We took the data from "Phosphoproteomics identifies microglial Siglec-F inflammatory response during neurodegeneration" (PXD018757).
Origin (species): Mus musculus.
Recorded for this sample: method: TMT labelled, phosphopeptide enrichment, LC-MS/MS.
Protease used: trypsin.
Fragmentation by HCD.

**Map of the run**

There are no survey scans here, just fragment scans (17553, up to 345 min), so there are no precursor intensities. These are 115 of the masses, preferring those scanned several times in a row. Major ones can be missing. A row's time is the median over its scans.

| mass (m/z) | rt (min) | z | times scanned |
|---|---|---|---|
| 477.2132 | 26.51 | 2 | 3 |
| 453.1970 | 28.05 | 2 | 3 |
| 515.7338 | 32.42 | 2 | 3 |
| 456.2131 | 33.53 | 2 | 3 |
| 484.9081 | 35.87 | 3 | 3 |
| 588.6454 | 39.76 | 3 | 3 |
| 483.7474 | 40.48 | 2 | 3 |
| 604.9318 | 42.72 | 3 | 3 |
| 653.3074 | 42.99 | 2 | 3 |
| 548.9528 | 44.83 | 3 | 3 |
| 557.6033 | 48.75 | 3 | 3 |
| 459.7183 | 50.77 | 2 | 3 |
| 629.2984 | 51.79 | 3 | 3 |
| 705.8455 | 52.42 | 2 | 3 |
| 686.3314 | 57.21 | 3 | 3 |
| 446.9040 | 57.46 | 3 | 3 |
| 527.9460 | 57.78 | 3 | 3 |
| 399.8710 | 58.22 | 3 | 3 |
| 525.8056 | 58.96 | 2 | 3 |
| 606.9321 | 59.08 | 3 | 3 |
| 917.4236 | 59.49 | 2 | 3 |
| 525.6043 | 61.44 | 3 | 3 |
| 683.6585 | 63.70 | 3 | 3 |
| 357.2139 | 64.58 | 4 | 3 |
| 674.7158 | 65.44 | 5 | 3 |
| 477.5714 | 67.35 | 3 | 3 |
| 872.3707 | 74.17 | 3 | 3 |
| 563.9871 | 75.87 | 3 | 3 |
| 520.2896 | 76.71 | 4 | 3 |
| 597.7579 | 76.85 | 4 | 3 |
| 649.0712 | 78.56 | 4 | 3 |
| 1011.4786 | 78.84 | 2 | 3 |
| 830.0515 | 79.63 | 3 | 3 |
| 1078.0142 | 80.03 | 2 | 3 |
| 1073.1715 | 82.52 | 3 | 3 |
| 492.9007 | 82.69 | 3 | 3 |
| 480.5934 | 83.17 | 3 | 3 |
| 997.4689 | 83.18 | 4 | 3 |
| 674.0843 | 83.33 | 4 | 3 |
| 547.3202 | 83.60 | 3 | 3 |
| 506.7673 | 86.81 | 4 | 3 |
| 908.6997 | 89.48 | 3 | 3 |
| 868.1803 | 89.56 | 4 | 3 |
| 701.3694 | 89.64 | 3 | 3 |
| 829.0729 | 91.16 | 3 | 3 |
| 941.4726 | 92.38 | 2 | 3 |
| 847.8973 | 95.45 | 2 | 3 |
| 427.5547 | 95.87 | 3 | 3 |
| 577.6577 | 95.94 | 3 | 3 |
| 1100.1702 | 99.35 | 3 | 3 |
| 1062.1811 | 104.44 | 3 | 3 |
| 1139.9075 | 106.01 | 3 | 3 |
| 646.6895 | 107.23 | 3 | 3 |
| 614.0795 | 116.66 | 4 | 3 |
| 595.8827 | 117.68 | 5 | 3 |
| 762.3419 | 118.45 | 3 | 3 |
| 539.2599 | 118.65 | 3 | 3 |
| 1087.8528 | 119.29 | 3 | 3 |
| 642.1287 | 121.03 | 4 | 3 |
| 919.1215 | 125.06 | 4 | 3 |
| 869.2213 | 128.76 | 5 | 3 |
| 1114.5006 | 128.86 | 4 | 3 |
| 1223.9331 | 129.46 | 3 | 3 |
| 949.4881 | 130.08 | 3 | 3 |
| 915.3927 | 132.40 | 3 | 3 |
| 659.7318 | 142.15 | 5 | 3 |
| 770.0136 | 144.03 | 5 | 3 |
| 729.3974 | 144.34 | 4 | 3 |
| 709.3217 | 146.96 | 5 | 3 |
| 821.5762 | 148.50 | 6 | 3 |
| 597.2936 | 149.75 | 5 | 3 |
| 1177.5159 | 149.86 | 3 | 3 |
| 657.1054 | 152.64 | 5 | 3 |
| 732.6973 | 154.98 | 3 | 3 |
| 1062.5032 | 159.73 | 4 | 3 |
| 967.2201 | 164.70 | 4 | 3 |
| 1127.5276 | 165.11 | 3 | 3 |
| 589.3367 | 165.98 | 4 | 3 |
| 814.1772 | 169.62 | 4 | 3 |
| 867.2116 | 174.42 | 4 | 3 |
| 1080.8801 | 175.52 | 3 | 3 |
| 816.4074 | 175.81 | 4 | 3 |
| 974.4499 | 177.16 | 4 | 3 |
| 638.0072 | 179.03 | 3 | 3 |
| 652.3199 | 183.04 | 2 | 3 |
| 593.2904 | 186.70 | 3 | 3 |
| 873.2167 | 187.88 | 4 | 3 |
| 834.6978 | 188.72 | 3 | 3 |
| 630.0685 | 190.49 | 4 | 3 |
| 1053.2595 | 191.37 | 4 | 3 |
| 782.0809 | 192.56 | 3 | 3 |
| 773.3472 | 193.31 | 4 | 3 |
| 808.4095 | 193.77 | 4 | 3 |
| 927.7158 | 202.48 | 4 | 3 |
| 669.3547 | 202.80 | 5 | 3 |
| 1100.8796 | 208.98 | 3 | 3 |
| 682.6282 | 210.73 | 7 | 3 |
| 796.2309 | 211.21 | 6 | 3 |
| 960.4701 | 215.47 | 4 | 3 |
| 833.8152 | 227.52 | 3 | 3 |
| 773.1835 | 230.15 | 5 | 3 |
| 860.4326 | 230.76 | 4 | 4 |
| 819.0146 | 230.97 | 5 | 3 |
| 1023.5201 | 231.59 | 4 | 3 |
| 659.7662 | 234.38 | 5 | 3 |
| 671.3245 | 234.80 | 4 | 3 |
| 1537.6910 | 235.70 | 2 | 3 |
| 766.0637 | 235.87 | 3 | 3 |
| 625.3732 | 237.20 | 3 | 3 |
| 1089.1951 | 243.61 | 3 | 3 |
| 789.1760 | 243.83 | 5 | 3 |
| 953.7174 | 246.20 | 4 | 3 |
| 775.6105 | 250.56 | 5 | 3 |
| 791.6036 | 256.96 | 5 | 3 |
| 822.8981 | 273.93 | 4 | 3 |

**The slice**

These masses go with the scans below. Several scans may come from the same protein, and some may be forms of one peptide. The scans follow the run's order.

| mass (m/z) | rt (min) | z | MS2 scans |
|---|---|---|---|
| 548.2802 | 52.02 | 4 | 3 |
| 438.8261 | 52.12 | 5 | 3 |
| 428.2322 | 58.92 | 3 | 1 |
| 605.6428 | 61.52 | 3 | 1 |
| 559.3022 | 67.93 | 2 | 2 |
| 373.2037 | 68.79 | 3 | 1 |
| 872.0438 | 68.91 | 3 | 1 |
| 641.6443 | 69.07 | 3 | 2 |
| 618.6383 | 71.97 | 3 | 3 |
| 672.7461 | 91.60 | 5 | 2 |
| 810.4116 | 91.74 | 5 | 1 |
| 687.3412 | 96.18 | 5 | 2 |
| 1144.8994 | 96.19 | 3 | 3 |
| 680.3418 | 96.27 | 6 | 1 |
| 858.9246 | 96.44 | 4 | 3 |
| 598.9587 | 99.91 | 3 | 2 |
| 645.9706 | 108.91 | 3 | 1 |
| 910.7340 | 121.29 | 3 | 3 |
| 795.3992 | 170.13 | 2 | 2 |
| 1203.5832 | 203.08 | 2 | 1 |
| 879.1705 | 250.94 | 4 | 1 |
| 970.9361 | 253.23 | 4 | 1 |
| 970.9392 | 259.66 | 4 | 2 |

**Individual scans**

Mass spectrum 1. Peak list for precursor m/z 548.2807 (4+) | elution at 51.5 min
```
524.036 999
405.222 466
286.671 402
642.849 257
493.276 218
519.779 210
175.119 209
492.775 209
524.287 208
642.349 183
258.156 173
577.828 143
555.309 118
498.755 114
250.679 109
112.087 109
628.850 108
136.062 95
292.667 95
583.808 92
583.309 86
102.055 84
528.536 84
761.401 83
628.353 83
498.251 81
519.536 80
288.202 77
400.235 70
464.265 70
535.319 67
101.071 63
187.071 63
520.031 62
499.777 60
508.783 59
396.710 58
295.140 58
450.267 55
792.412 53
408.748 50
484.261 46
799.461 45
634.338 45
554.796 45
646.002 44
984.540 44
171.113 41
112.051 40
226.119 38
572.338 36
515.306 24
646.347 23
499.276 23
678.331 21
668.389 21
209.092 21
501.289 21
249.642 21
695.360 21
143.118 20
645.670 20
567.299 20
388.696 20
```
Fragment ions: Imm-Q (101.071); Imm-E (102.055); Imm-R-NH3 (112.087); y1 (175.119); y4-NH3²⁺ (249.642); y4²⁺ (258.156); b3²⁺ (286.671); y5-H3PO4²⁺ (292.667); b5²⁺ (400.235); y7-H3PO4²⁺ (405.222); b6²⁺ (464.265); b7-NH3²⁺ (484.261); b7²⁺ (492.775); b7²⁺ isotope (493.276); y9-H3PO4²⁺ (498.251); y4 (515.306); y10-H3PO4²⁺ (554.796); b3-NH3 (555.309); b3 (572.338); b9²⁺ (577.828); y11-H3PO4²⁺ (583.309); y11-H3PO4²⁺ isotope (583.808); b10²⁺ (642.349); b10²⁺ isotope (642.849); b4-NH3 (668.389); b5 (799.461); b7 (984.540)
Suggested sequence: (+229.16)-RADLNQGIGEPQS(+79.97)PSRR, probability 98%

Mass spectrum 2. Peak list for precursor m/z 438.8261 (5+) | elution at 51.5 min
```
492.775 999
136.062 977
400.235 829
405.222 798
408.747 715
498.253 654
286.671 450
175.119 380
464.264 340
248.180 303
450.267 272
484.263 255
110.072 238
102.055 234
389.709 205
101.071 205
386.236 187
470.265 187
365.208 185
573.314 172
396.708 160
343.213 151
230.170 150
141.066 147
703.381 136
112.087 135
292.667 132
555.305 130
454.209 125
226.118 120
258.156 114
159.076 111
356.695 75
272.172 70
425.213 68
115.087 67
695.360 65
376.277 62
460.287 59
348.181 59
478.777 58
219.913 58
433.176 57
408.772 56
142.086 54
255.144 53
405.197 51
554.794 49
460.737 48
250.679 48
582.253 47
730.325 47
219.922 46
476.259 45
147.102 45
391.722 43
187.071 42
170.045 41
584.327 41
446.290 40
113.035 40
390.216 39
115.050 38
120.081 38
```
Same neutral mass as scan 1, in a different charge state and at about the same time. The peaks in common include scan 1's b3²⁺, b5²⁺, b6²⁺, b7²⁺, y1 and y4²⁺.
Fragment ions: Imm-Q (101.071); Imm-E (102.055); Imm-R-NH3 (112.087); int. AD-CO (159.076); y1 (175.119); int. AD (187.071); int. PQ (226.118); intact tag (230.170); y4²⁺ (258.156); b3²⁺ (286.671); y5-H3PO4²⁺ (292.667); b4²⁺ (343.213); y6-H3PO4²⁺ (356.695); b5-NH3²⁺ (391.722); b5²⁺ (400.235); y7-H3PO4²⁺ (405.222); y7²⁺ (454.209); b6²⁺ (464.264); b7-NH3²⁺ (484.263); b7²⁺ (492.775); y9-H3PO4²⁺ (498.253); y10-H3PO4²⁺ (554.794); b3-NH3 (555.305); y5-H3PO4 (584.327)
Suggested sequence: (+229.16)-RADLNQGIGEPQS(+79.97)PSRR, probability 80%; else (+229.16)-RADLNQGIGEPQSPS(+79.97)RR, probability 15%

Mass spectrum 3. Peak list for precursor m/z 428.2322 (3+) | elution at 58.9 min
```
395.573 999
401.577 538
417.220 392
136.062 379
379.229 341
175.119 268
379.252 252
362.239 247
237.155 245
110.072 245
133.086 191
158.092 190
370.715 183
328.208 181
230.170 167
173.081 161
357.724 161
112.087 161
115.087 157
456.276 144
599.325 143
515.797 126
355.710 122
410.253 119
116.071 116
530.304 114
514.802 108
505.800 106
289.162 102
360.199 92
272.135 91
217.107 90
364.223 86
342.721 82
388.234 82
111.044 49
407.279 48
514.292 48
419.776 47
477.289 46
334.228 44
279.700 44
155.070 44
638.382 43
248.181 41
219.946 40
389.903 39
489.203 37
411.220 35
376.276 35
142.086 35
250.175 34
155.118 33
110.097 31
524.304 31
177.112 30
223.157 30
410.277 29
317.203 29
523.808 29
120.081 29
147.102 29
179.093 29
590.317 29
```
Fragment ions: Imm-R-NH3 (112.087); y1-NH3 (158.092); y1 (175.119); intact tag (230.170); b2²⁺ (237.155); y3-NH3 (272.135); y3 (289.162); b1 (317.203); b4-H3PO4²⁺ (328.208); y4 (360.199); prec-H3PO4³⁺ (395.573); y5 (417.220); b2-NH3 (456.276); b8-H3PO4²⁺ (477.289); b9-H3PO4²⁺ (505.800); y6 (530.304); y7-H3PO4 (599.325)
Suggested sequence: (+229.16)-SRLS(+79.97)LGAGGR, probability 99%

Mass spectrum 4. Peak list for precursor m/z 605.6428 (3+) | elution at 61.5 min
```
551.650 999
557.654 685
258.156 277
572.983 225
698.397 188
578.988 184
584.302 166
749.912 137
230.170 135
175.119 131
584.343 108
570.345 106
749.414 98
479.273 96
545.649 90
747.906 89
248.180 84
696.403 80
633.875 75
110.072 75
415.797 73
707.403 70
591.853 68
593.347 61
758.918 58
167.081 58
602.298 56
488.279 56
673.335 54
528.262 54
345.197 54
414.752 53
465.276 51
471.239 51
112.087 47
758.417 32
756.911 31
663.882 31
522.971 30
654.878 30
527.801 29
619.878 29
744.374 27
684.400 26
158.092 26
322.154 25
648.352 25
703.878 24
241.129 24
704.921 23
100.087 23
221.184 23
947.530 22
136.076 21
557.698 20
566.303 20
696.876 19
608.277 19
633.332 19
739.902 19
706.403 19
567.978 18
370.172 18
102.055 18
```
Fragment ions: Imm-E (102.055); Imm-R-NH3 (112.087); y1-NH3 (158.092); y1 (175.119); intact tag (230.170); y2-CH4SO (258.156); y2 (322.154); b1 (345.197); b4-H3PO4²⁺ (414.752); b3-H3PO4 (471.239); b5-H3PO4²⁺ (479.273); b6-H3PO4²⁺ (527.801); b5²⁺ (528.262); prec-H3PO4³⁺ (572.983); b7-H3PO4²⁺ (584.343); b7²⁺ (633.332); b8-H3PO4²⁺ (633.875); y6-CH4SO (696.403); b9-H3PO4²⁺ (698.397)
Suggested sequence: (+229.16)-DGS(+79.97)K(+229.16)EPIVEM(+15.99)R, probability 99%

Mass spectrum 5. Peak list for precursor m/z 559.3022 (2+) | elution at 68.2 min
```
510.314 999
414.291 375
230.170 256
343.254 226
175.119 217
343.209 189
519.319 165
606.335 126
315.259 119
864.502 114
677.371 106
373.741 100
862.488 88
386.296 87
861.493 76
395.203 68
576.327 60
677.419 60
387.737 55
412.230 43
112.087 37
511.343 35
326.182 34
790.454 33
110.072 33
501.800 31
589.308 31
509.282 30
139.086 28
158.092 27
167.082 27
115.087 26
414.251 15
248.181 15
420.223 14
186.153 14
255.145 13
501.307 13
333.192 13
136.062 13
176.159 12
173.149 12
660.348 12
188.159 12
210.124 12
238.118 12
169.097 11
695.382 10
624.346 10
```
Fragment ions: Imm-R-NH3 (112.087); y1-NH3 (158.092); int. AP (169.097); y1 (175.119); intact tag (230.170); y5-H3PO4²⁺ (255.145); a1 (315.259); y3-NH3 (326.182); y3 (343.209); b1 (343.254); a2 (386.296); y4-H3PO4 (412.230); b2 (414.291); y5-H3PO4 (509.282); prec-H3PO4²⁺ (510.314); b3 (511.343); y6-H3PO4 (606.335); y7-H3PO4 (677.371); b5-H3PO4 (677.419)
Suggested sequence: (+229.16)-LAPPS(+79.97)PAR, probability 99%

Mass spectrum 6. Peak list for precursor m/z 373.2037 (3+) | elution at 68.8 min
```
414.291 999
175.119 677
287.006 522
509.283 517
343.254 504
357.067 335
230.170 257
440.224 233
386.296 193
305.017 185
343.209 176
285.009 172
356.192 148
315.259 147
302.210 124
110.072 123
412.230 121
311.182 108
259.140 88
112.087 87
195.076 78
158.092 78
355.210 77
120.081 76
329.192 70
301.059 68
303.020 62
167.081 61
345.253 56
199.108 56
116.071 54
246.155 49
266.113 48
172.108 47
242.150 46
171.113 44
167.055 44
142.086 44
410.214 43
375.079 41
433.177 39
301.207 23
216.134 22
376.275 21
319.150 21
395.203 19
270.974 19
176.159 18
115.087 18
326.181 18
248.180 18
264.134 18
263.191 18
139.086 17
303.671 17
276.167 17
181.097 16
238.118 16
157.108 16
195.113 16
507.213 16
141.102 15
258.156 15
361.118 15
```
Same neutral mass as scan 5, in a different charge state. The peaks in common include that scan's b1, b2, y1 and y3.
Fragment ions: Imm-R-NH3 (112.087); y1-H2O (157.108); y1-NH3 (158.092); y3²⁺ (172.108); y1 (175.119); int. PP (195.113); intact tag (230.170); y2 (246.155); y6-H3PO4²⁺ (303.671); a1 (315.259); y3-NH3 (326.181); y3 (343.209); b1 (343.254); a2 (386.296); y4-H3PO4 (412.230); b2 (414.291); y5-H3PO4 (509.283)
Suggested sequence: (+229.16)-LAPPS(+79.97)PAR, probability 99%

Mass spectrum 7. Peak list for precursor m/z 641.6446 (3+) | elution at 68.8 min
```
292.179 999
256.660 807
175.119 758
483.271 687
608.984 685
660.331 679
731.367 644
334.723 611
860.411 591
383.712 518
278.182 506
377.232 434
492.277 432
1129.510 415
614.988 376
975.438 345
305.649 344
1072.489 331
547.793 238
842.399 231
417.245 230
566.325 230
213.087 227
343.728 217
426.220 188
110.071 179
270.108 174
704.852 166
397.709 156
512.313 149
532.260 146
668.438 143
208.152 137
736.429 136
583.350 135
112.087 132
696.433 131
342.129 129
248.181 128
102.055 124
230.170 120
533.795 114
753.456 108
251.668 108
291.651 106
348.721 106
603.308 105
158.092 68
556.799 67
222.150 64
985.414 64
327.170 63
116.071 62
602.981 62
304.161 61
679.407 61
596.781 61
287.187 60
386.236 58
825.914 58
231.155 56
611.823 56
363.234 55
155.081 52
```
Fragment ions: Imm-E (102.055); Imm-R-NH3 (112.087); int. GP (155.081); y1-NH3 (158.092); y1 (175.119); int. PD (213.087); b2²⁺ (222.150); intact tag (230.170); b3-H3PO4²⁺ (256.660); int. GPD (270.108); b4-H3PO4²⁺ (292.179); y2 (304.161); b3²⁺ (305.649); int. PDE (342.129); b5-H3PO4²⁺ (348.721); b6-H3PO4²⁺ (377.232); b5²⁺ (397.709); y3 (417.245); b6²⁺ (426.220); b8-H3PO4²⁺ (483.271); b3-H3PO4 (512.313); b8²⁺ (532.260); b9-H3PO4²⁺ (547.793); b4-H3PO4 (583.350); b9²⁺ (596.781); y5 (603.308); prec-H3PO4³⁺ (608.984); b11-H3PO4²⁺ (611.823); y6 (660.331); b5-H3PO4 (696.433); b13-H3PO4²⁺ (704.852); y7 (731.367); b6-H3PO4 (753.456); b15-H3PO4²⁺ (825.914); y8-H2O (842.399); y8 (860.411); y9 (975.438); y10 (1072.489); y11 (1129.510)
Suggested sequence: (+229.16)-RGS(+79.97)ALGPDEAGGELER, probability 99%

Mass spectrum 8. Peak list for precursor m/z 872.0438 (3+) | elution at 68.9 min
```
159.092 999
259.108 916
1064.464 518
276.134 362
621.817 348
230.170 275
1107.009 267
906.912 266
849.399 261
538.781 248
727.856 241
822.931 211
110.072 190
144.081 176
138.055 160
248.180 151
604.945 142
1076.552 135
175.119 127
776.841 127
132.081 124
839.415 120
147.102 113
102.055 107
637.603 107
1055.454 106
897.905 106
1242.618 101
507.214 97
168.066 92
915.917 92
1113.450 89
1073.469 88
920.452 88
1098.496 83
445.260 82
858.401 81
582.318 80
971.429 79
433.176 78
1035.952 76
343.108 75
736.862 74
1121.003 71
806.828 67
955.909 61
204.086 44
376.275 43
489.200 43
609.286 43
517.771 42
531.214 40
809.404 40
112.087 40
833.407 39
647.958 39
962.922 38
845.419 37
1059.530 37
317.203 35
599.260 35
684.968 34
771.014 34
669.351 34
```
Fragment ions: Imm-E (102.055); Imm-H (110.072); Imm-R-NH3 (112.087); Imm-W (159.092); intact tag (230.170); y2 (276.134); b1 (317.203); b2 (445.260); b7²⁺ (538.781); b3 (582.318); b9-H3PO4²⁺ (621.817); b4 (669.351); b11-H3PO4²⁺ (727.856); b11²⁺ (776.841); b13-H3PO4²⁺ (849.399); b14-H3PO4²⁺ (906.912); b6 (920.452); b14²⁺ (955.909); b15-H3PO4²⁺ (971.429); b16-H3PO4²⁺ (1035.952); b7-NH3 (1059.530); b17-H3PO4²⁺ (1064.464); b7 (1076.552); b17²⁺ (1113.450); b18-H3PO4²⁺ (1121.003); b9-H3PO4 (1242.618)
Suggested sequence: (+229.16)-SQHSNHRPS(+79.97)PDQDDEEGIWA, probability 99%

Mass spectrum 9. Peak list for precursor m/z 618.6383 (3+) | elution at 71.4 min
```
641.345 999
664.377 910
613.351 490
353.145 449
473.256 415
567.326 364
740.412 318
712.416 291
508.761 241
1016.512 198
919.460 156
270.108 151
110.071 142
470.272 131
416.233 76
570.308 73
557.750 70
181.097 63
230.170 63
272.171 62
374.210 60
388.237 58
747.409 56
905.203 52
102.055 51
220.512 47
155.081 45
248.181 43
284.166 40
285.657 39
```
Fragment ions: Imm-E (102.055); int. GP (155.081); intact tag (230.170); int. PGD (270.108); y2 (272.171); y5²⁺ (284.166); y7-H3PO4²⁺ (374.210); a2 (388.237); b2 (416.233); y4 (470.272); b3 (473.256); y10-H3PO4²⁺ (508.761); y10²⁺ (557.750); y5 (567.326); b4 (570.308); a5 (613.351); b5 (641.345); y6 (664.377); a6 (712.416); b6 (740.412); y7-H3PO4 (747.409); y9-H3PO4 (919.460); y10-H3PO4 (1016.512)
Suggested sequence: (+229.16)-GEGPAVPGDT(+79.97)PPPTPR, probability 99%

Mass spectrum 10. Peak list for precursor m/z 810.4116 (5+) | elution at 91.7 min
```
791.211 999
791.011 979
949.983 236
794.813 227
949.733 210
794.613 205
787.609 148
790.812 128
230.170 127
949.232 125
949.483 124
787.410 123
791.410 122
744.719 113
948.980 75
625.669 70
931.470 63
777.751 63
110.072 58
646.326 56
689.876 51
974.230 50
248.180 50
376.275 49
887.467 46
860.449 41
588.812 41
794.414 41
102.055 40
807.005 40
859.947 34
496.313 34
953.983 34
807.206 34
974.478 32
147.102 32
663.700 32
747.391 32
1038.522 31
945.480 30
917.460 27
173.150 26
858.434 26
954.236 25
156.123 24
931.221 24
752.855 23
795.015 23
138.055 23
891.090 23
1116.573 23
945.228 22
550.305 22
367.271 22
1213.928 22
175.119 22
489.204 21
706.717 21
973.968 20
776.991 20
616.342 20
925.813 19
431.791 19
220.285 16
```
Fragment ions: Imm-E (102.055); intact tag (230.170); y2²⁺ (367.271); y1 (376.275); y3²⁺ (431.791); y4²⁺ (496.313); b8³⁺ (550.305); b6²⁺ (588.812); b10³⁺ (625.669); b7²⁺ (646.326); y7²⁺ (689.876); b13³⁺ (744.719); y8²⁺ (747.391); b14³⁺ (777.751); prec-H3PO4⁵⁺ (790.812); prec-NH3⁵⁺ (807.005); prec-NH3⁵⁺ isotope (807.206); y11-H3PO4²⁺ (859.947); y11-H3PO4²⁺ isotope (860.449); y12-H3PO4²⁺ (917.460); y14-H3PO4²⁺ (1038.522); b13²⁺ (1116.573)
Suggested sequence: (+229.16)-EEK(+229.16)ESDDK(+229.16)PEIEDVGS(+79.97)DEEEEEK(+229.16)K(+229.16), probability 99%

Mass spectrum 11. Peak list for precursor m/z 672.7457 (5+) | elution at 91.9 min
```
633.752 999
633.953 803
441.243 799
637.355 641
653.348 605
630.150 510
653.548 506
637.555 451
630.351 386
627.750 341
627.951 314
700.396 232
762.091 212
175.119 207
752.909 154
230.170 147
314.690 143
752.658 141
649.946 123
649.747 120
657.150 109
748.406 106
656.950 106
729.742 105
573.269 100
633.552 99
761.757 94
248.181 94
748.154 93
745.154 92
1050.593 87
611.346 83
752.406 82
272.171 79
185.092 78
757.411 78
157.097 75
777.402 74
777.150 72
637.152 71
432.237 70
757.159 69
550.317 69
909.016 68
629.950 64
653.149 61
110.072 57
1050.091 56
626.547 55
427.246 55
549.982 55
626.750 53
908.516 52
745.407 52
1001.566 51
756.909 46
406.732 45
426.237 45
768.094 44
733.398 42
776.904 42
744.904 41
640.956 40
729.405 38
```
Fragment ions: y1 (175.119); intact tag (230.170); b5²⁺ (314.690); b7²⁺ (406.732); b8-H3PO4²⁺ (441.243); y9³⁺ (549.982); y9³⁺ isotope (550.317); b10-H2O²⁺ (573.269); b5-NH3 (611.346); prec-H3PO4⁵⁺ (653.149); y11-H3PO4²⁺ (908.516); y11-H3PO4²⁺ isotope (909.016); y13-H3PO4²⁺ (1001.566); y14-H3PO4²⁺ (1050.091); y14-H3PO4²⁺ isotope (1050.593)
Suggested sequence: (+229.16)-AGGGRPSS(+79.97)PSPSVVS(+79.97)EK(+229.16)EK(+229.16)EELER, probability 55%; else (+229.16)-AGGGRPSS(+79.97)PS(+79.97)PSVVSEK(+229.16)EK(+229.16)EELER, probability 15%; else (+229.16)-AGGGRPSS(+79.97)PSPS(+79.97)VVSEK(+229.16)EK(+229.16)EELER, probability 10%

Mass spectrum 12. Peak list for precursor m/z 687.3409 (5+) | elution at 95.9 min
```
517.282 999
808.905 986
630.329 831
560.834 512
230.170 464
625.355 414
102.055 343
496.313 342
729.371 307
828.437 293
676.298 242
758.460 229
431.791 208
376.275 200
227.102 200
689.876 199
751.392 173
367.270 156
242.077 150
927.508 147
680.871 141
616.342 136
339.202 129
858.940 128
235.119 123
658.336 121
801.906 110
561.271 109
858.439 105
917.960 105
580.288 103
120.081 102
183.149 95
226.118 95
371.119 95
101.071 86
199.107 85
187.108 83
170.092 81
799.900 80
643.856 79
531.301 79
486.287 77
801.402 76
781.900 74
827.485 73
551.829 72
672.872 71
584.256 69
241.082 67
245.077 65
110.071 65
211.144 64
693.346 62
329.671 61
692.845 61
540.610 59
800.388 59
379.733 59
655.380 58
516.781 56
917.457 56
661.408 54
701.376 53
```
Compared with scan 10, this peptide measures about 615.35 Da lighter. The peaks in common include scan 10's y1, y2²⁺, y3²⁺, y4²⁺ and y7²⁺. Moved by the same mass, divided by the ion's charge: scan 10's b13²⁺ to 808.905 (b10²⁺ here).
Fragment ions: Imm-E (102.055); int. PE-CO (199.107); int. PE (227.102); intact tag (230.170); int. ED (245.077); y2²⁺ (367.270); y1 (376.275); y3²⁺ (431.791); y4²⁺ (496.313); b5²⁺ (517.282); y5-H2O²⁺ (551.829); y5²⁺ (560.834); b3 (561.271); int. PEIED (584.256); y6²⁺ (625.355); b7²⁺ (630.329); b4 (676.298); y7-H2O²⁺ (680.871); y7²⁺ (689.876); b9²⁺ (751.392); y9-H3PO4²⁺ (781.900); b10-H2O²⁺ (799.900); b10-NH3²⁺ (800.388); b10²⁺ (808.905); b11²⁺ (858.439); b11²⁺ isotope (858.940); y12-H3PO4²⁺ (917.457); y12-H3PO4²⁺ isotope (917.960)
Suggested sequence: (+229.16)-ESDDK(+229.16)PEIEDVGS(+79.97)DEEEEEK(+229.16)K(+229.16), probability 99%

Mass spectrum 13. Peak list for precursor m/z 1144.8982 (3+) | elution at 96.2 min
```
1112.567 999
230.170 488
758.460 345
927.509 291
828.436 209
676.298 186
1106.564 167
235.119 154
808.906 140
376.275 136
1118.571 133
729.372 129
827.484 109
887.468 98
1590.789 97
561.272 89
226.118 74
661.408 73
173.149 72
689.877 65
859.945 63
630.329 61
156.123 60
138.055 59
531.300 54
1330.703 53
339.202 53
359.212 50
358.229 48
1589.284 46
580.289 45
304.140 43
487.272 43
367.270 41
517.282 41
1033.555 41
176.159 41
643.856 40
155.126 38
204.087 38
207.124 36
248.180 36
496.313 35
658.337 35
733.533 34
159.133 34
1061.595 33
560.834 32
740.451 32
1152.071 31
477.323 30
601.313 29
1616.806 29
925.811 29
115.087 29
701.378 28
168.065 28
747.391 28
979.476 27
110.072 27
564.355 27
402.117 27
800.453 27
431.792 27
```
Same neutral mass as scan 12, at another charge and at about the same time. Recurring here: that scan's b7²⁺, b10²⁺, y1, y2²⁺, y3²⁺, y4²⁺, y5²⁺ and y7²⁺.
Fragment ions: intact tag (230.170); b1 (359.212); y2²⁺ (367.270); y1 (376.275); y3²⁺ (431.792); y4²⁺ (496.313); b5²⁺ (517.282); y5²⁺ (560.834); b3 (561.272); b7²⁺ (630.329); b4 (676.298); y7²⁺ (689.877); y2 (733.533); y8²⁺ (747.391); b10²⁺ (808.906); y11-H3PO4²⁺ (859.945); b5 (1033.555); b10 (1616.806)
Suggested sequence: (+229.16)-ESDDK(+229.16)PEIEDVGS(+79.97)DEEEEEK(+229.16)K(+229.16), probability 99%
Probable second peptide in the scan: (+229.16)-QENGAVVPLQAGDGEEGPAPQPHS(+79.97)PPSTK(+229.16), charge 3, m/z 1144.90; its peaks: y2 (477.323); b2 (487.272); y3 (564.355); b3 (601.313); b4 (658.337); y4 (661.408); b5 (729.372); y5 (758.460); b6 (828.436); b7 (927.509)

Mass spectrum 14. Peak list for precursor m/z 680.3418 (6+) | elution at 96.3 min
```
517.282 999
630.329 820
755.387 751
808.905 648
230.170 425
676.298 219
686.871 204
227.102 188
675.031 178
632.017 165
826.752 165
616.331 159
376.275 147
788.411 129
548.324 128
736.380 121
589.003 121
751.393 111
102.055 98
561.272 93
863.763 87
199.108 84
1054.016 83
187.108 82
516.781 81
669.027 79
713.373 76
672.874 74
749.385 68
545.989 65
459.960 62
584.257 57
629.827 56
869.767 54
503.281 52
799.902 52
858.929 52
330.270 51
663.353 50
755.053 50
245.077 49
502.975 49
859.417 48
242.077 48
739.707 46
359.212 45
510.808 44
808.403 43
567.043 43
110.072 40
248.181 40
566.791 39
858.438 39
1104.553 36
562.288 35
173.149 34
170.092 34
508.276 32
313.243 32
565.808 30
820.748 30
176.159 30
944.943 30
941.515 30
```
Relative to scan 13, the neutral mass is about 644.33 Da heavier. The peaks in common include scan 13's b1, b3, b4, b5²⁺, b7²⁺, b10²⁺ and y1.
Fragment ions: Imm-E (102.055); int. PE-CO (199.108); int. PE (227.102); intact tag (230.170); int. ED (245.077); b1 (359.212); y1 (376.275); y6³⁺ (459.960); y7³⁺ (502.975); b5-H2O²⁺ (508.276); y5²⁺ (510.808); b5²⁺ (517.282); y8³⁺ (545.989); y3 (548.324); b3 (561.272); b6²⁺ (565.808); int. PEIED (584.257); y9³⁺ (589.003); b7²⁺ (630.329); y10³⁺ (632.017); y4 (663.353); y11³⁺ (675.031); b4 (676.298); b8²⁺ (686.871); y12³⁺ (713.373); b9²⁺ (751.393); b10-H2O²⁺ (799.902); b10²⁺ (808.905); b11²⁺ (858.438); y16³⁺ (859.417)
Suggested sequence: (+229.16)-ESDDK(+229.16)PEIEDVGS(+79.97)DEEEEEK(+229.16)K(+229.16)DGDK(+229.16), probability 99%

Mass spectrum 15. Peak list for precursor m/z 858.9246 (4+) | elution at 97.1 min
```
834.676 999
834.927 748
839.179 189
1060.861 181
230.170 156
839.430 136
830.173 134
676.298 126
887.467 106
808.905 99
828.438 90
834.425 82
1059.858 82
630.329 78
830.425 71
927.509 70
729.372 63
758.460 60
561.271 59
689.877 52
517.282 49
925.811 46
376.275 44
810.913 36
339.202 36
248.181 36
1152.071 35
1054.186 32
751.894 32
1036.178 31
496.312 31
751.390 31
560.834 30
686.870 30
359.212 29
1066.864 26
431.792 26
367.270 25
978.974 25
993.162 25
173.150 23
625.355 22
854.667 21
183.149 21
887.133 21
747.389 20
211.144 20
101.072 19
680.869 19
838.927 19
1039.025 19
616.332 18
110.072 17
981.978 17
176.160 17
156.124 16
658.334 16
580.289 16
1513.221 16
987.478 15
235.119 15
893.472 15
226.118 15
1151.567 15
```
The same neutral mass as scan 12, at another charge. Shared peaks include scan 12's b10²⁺, y1, y2²⁺, y3²⁺, y4²⁺, y5²⁺, y6²⁺ and y7²⁺.
Fragment ions: intact tag (230.170); b1 (359.212); y2²⁺ (367.270); y1 (376.275); y3²⁺ (431.792); y4²⁺ (496.312); b5²⁺ (517.282); y5²⁺ (560.834); b3 (561.271); y6²⁺ (625.355); b7²⁺ (630.329); b4 (676.298); y7-H2O²⁺ (680.869); b8²⁺ (686.870); y7²⁺ (689.877); y8²⁺ (747.389); b9²⁺ (751.390); b9²⁺ isotope (751.894); b10²⁺ (808.905); prec-H3PO4⁴⁺ (834.425); prec-NH3⁴⁺ (854.667); b14-H3PO4²⁺ (978.974); y13-H3PO4²⁺ (981.978); y16-H3PO4²⁺ (1151.567); y16-H3PO4²⁺ isotope (1152.071)
Suggested sequence: (+229.16)-ESDDK(+229.16)PEIEDVGS(+79.97)DEEEEEK(+229.16)K(+229.16), probability 99%

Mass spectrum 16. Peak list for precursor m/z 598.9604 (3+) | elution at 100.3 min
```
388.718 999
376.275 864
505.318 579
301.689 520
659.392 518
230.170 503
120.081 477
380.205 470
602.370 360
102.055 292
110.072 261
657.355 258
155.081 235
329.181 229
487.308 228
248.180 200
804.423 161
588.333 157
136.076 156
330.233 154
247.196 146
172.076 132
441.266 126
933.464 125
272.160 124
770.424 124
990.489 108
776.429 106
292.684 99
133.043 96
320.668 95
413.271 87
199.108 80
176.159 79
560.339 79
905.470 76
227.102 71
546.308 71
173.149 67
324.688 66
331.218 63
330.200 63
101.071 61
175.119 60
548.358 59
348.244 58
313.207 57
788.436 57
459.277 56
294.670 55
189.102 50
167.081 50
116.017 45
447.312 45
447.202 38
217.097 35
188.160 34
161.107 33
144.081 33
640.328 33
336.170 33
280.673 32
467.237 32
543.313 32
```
Fragment ions: Imm-F (120.081); Imm-Y (136.076); intact tag (230.170); y1 (376.275); a6 (905.470); b6 (933.464); b7 (990.489)
Suggested sequence: (+229.16)-MPVDFNGY(+79.97)WK(+229.16), probability 90%

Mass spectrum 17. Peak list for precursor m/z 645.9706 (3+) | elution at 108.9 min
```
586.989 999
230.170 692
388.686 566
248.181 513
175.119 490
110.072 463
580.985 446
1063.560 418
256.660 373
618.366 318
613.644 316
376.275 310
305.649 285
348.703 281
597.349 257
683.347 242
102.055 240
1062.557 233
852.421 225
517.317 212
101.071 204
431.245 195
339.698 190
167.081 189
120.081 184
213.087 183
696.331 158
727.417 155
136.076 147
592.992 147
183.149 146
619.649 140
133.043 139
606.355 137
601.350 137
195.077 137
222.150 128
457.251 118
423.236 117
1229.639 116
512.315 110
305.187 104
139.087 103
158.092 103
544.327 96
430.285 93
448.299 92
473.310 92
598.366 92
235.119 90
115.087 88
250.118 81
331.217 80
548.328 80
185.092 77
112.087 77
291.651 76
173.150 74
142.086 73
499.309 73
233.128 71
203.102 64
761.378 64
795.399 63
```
Fragment ions: Imm-E (102.055); Imm-R-NH3 (112.087); Imm-F (120.081); y1-NH3 (158.092); y1 (175.119); b2²⁺ (222.150); intact tag (230.170); b3-H3PO4²⁺ (256.660); b4-H3PO4²⁺ (305.187); b3²⁺ (305.649); b5-H3PO4²⁺ (388.686); y3 (423.236); b3-H3PO4 (512.315); y6 (696.331); y7 (795.399); y8 (852.421); y10 (1062.557)
Suggested sequence: (+229.16)-GRS(+79.97)PS(+79.97)PLGVGSETFR, probability 99%

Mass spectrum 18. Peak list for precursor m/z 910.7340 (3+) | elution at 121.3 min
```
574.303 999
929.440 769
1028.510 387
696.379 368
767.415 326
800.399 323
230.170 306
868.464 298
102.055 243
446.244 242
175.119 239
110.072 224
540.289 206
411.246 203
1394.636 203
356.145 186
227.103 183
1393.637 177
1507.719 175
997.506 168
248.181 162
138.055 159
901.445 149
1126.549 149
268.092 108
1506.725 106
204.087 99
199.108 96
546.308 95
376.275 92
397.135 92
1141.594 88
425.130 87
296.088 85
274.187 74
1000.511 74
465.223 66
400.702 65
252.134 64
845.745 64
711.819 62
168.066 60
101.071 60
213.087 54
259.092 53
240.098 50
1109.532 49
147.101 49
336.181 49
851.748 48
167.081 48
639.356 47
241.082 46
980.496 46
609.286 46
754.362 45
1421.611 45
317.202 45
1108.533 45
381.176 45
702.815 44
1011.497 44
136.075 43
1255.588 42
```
Fragment ions: Imm-Q (101.071); Imm-E (102.055); Imm-H (110.072); y1 (175.119); int. PE-CO (199.108); int. PE (227.103); intact tag (230.170); int. EE-H2O (241.082); int. EE (259.092); y2 (274.187); b1 (317.202); int. PEE (356.145); y3 (411.246); b2 (446.244); y4 (540.289); a3 (546.308); b3 (574.303); y5 (639.356); y6 (696.379); y7 (767.415); b5 (800.399); y8 (868.464); a6 (901.445); b6 (929.440); y9 (997.506); a7 (1000.511); b7 (1028.510); y10-H2O (1108.533); y10-H2O isotope (1109.532); y10 (1126.549); b8 (1141.594); y11 (1255.588)
Suggested sequence: (+229.16)-SEQPEEVLS(+79.97)S(+79.97)EEETAGVEHVR, probability 99%

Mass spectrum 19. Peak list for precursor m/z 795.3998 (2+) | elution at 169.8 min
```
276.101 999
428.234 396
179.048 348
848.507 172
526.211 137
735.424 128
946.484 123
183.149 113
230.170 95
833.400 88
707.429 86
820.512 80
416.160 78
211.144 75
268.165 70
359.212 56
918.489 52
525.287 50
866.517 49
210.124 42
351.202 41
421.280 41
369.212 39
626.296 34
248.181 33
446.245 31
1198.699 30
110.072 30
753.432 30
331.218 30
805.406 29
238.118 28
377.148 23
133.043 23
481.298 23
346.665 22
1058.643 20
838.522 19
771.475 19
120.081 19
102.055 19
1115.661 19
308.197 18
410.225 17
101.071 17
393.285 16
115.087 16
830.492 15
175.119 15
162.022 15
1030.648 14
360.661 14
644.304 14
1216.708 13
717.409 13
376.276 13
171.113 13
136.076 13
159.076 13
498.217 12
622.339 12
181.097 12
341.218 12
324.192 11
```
Fragment ions: Imm-E (102.055); Imm-C(cam) (133.043); int. GT (159.076); int. LG (171.113); y1 (179.048); int. PL-CO (183.149); int. PL (211.144); intact tag (230.170); int. PLG (268.165); y2 (276.101); int. PPL (308.197); a1 (331.218); b1 (359.212); int. PLGT (369.212); y3 (377.148); y4-H2O (416.160); int. PPLL (421.280); b2-H3PO4 (428.234); a2 (498.217); b3-H3PO4 (525.287); b2 (526.211); b4-H3PO4 (622.339); y6-H2O (626.296); y6 (644.304); b5-H3PO4 (735.424); a5 (805.406); b5 (833.400); b6-H3PO4 (848.507); a6 (918.489); b6 (946.484); b8-H3PO4 (1058.643); b9-H3PO4 (1115.661); b10-H3PO4 (1216.708)
Suggested sequence: (+229.16)-ES(+79.97)PPLLPLGTPC(+57.02), probability 99%

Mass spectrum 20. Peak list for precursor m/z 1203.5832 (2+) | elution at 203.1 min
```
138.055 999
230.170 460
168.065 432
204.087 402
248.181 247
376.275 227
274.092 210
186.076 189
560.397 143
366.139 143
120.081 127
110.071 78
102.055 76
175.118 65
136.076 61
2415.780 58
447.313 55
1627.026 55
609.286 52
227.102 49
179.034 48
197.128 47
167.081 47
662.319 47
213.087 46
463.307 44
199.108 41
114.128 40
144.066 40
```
Fragment ions: none made
Suggested sequence: unknown

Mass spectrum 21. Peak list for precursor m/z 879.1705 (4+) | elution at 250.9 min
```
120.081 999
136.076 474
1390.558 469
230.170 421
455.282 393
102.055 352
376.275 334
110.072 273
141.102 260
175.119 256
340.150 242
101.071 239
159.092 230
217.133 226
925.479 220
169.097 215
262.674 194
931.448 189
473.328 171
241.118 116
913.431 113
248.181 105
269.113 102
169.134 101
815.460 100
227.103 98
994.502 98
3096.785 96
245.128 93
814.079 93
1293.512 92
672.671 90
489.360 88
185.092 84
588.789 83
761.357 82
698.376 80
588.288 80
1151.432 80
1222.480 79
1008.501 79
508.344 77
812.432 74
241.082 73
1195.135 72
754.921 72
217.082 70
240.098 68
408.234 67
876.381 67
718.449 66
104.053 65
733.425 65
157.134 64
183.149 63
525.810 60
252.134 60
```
Fragment ions: Imm-Q (101.071); Imm-E (102.055); Imm-F (120.081); Imm-W (159.092); y1 (175.119); intact tag (230.170); b3-H3PO4 (455.282); y6 (761.357); y7 (876.381); b7-H2O (913.431); b7 (931.448); y9 (1151.432); y10 (1222.480); y11 (1293.512); y12 (1390.558)
Suggested sequence: (+229.16)-GVS(+79.97)PPPSPFFSAILAAFQPAAC(+57.02)DDAEEAWR, probability 90%

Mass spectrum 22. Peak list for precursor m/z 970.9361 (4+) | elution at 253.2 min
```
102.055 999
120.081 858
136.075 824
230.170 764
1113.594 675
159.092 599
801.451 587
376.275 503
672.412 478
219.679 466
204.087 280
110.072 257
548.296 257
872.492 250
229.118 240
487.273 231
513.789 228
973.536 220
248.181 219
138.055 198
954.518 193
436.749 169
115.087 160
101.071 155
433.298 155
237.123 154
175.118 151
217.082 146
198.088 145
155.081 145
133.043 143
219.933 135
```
Fragment ions: Imm-Q (101.071); Imm-E (102.055); intact tag (230.170); b4 (672.412); b5 (801.451); b6 (872.492); b7 (973.536); b9-H3PO4 (1113.594)
Suggested sequence: (+229.16)-LTVEEATAS(+79.97)VSEGGGLQGISMK(+229.16)DSDEEDEEDD, probability 30%; else (+229.16)-LTVEEATASVSEGGGLQGIS(+79.97)MK(+229.16)DSDEEDEEDD, probability 10%; else (+229.16)-LTVEEATASVSEGGGLQGISMK(+229.16)DS(+79.97)DEEDEEDD, probability 10%; else (+229.16)-LTVEEATASVS(+79.97)EGGGLQGISMK(+229.16)DSDEEDEEDD, probability 10%

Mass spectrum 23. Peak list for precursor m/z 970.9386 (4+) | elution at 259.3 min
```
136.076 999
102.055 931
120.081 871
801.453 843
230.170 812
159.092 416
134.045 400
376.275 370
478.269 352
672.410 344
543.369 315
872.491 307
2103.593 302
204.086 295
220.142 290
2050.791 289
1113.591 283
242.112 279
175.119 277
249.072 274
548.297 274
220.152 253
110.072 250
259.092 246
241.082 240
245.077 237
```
Fragment ions: Imm-E (102.055); y1 (134.045); intact tag (230.170); y2 (249.072); b3 (543.369); b4 (672.410); b5 (801.453); b6 (872.491); b9-H3PO4 (1113.591)
Suggested sequence: (+229.16)-LTVEEAT(+79.97)ASVSEGGGLQGISMK(+229.16)DSDEEDEEDD, probability 35%; else (+229.16)-LTVEEATAS(+79.97)VSEGGGLQGISMK(+229.16)DSDEEDEEDD, probability 10%; else (+229.16)-LTVEEATASVSEGGGLQGIS(+79.97)MK(+229.16)DSDEEDEEDD, probability 5%; else (+229.16)-LTVEEATASVSEGGGLQGISMK(+229.16)DS(+79.97)DEEDEEDD, probability 5%

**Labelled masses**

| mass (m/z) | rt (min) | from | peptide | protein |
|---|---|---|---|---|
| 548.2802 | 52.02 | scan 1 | (+229.16)-RADLNQGIGEPQS(+79.97)PSRR | Efhd2 |
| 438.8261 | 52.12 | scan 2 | (+229.16)-RADLNQGIGEPQS(+79.97)PSRR (site uncertain) | Efhd2 |
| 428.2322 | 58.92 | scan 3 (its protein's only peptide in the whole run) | (+229.16)-SRLS(+79.97)LGAGGR | Tmem151a (rests on one peptide) |
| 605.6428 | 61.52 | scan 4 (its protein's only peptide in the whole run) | (+229.16)-DGS(+79.97)K(+229.16)EPIVEM(+15.99)R | Ncam2 (rests on one peptide) |
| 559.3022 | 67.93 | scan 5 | (+229.16)-LAPPS(+79.97)PAR | Ppfia3 |
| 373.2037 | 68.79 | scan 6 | (+229.16)-LAPPS(+79.97)PAR | Ppfia3 |
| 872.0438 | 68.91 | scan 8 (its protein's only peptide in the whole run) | (+229.16)-SQHSNHRPS(+79.97)PDQDDEEGIWA | Erc2 (rests on one peptide) |
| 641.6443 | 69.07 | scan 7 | (+229.16)-RGS(+79.97)ALGPDEAGGELER | Ppfia3 |
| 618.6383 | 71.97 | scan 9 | (+229.16)-GEGPAVPGDT(+79.97)PPPTPR | Ppfia3 |
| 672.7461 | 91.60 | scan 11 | (+229.16)-AGGGRPSS(+79.97)PSPSVVS(+79.97)EK(+229.16)EK(+229.16)EELER (site uncertain) | Cadps |
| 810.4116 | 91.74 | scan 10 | (+229.16)-EEK(+229.16)ESDDK(+229.16)PEIEDVGS(+79.97)DEEEEEK(+229.16)K(+229.16) | Hsp90aa1 |
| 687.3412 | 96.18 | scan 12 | (+229.16)-ESDDK(+229.16)PEIEDVGS(+79.97)DEEEEEK(+229.16)K(+229.16) | Hsp90aa1 |
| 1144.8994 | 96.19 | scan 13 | (+229.16)-ESDDK(+229.16)PEIEDVGS(+79.97)DEEEEEK(+229.16)K(+229.16) | Hsp90aa1 |
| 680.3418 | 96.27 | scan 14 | (+229.16)-ESDDK(+229.16)PEIEDVGS(+79.97)DEEEEEK(+229.16)K(+229.16)DGDK(+229.16) | Hsp90aa1 |
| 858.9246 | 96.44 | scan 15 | (+229.16)-ESDDK(+229.16)PEIEDVGS(+79.97)DEEEEEK(+229.16)K(+229.16) | Hsp90aa1 |
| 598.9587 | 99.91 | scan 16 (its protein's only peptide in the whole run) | (+229.16)-MPVDFNGY(+79.97)WK(+229.16) | Rbp1 (rests on one peptide) |
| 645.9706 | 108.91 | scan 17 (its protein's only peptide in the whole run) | (+229.16)-GRS(+79.97)PS(+79.97)PLGVGSETFR | Mtcl1 (rests on one peptide) |
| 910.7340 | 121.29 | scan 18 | (+229.16)-SEQPEEVLS(+79.97)S(+79.97)EEETAGVEHVR | Ptprn2 |
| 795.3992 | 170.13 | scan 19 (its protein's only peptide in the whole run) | (+229.16)-ES(+79.97)PPLLPLGTPC(+57.02) | Gpr37l1 (rests on one peptide) |
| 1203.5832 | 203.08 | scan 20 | not assigned | - |
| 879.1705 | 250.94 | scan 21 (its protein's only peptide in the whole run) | (+229.16)-GVS(+79.97)PPPSPFFSAILAAFQPAAC(+57.02)DDAEEAWR | Fry (rests on one peptide) |
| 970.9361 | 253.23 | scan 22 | (+229.16)-LTVEEATAS(+79.97)VSEGGGLQGISMK(+229.16)DSDEEDEEDD (only a guess) | Cadps, if the peptide is right |
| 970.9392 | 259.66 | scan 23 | (+229.16)-LTVEEAT(+79.97)ASVSEGGGLQGISMK(+229.16)DSDEEDEEDD (only a guess) | Cadps, if the peptide is right |

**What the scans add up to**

- Scans 5, 6, 7 and 9: 3 peptides of Liprin-alpha-3 (Ppfia3, P60469). These scans cover residues 15-30, 679-686 and 705-720 of its 1194 residues.
- Scans 10, 12, 13, 14 and 15: 3 peptides of Heat shock protein HSP 90-alpha (Hsp90aa1, P07901). These scans cover residues 248-275 of its 733 residues.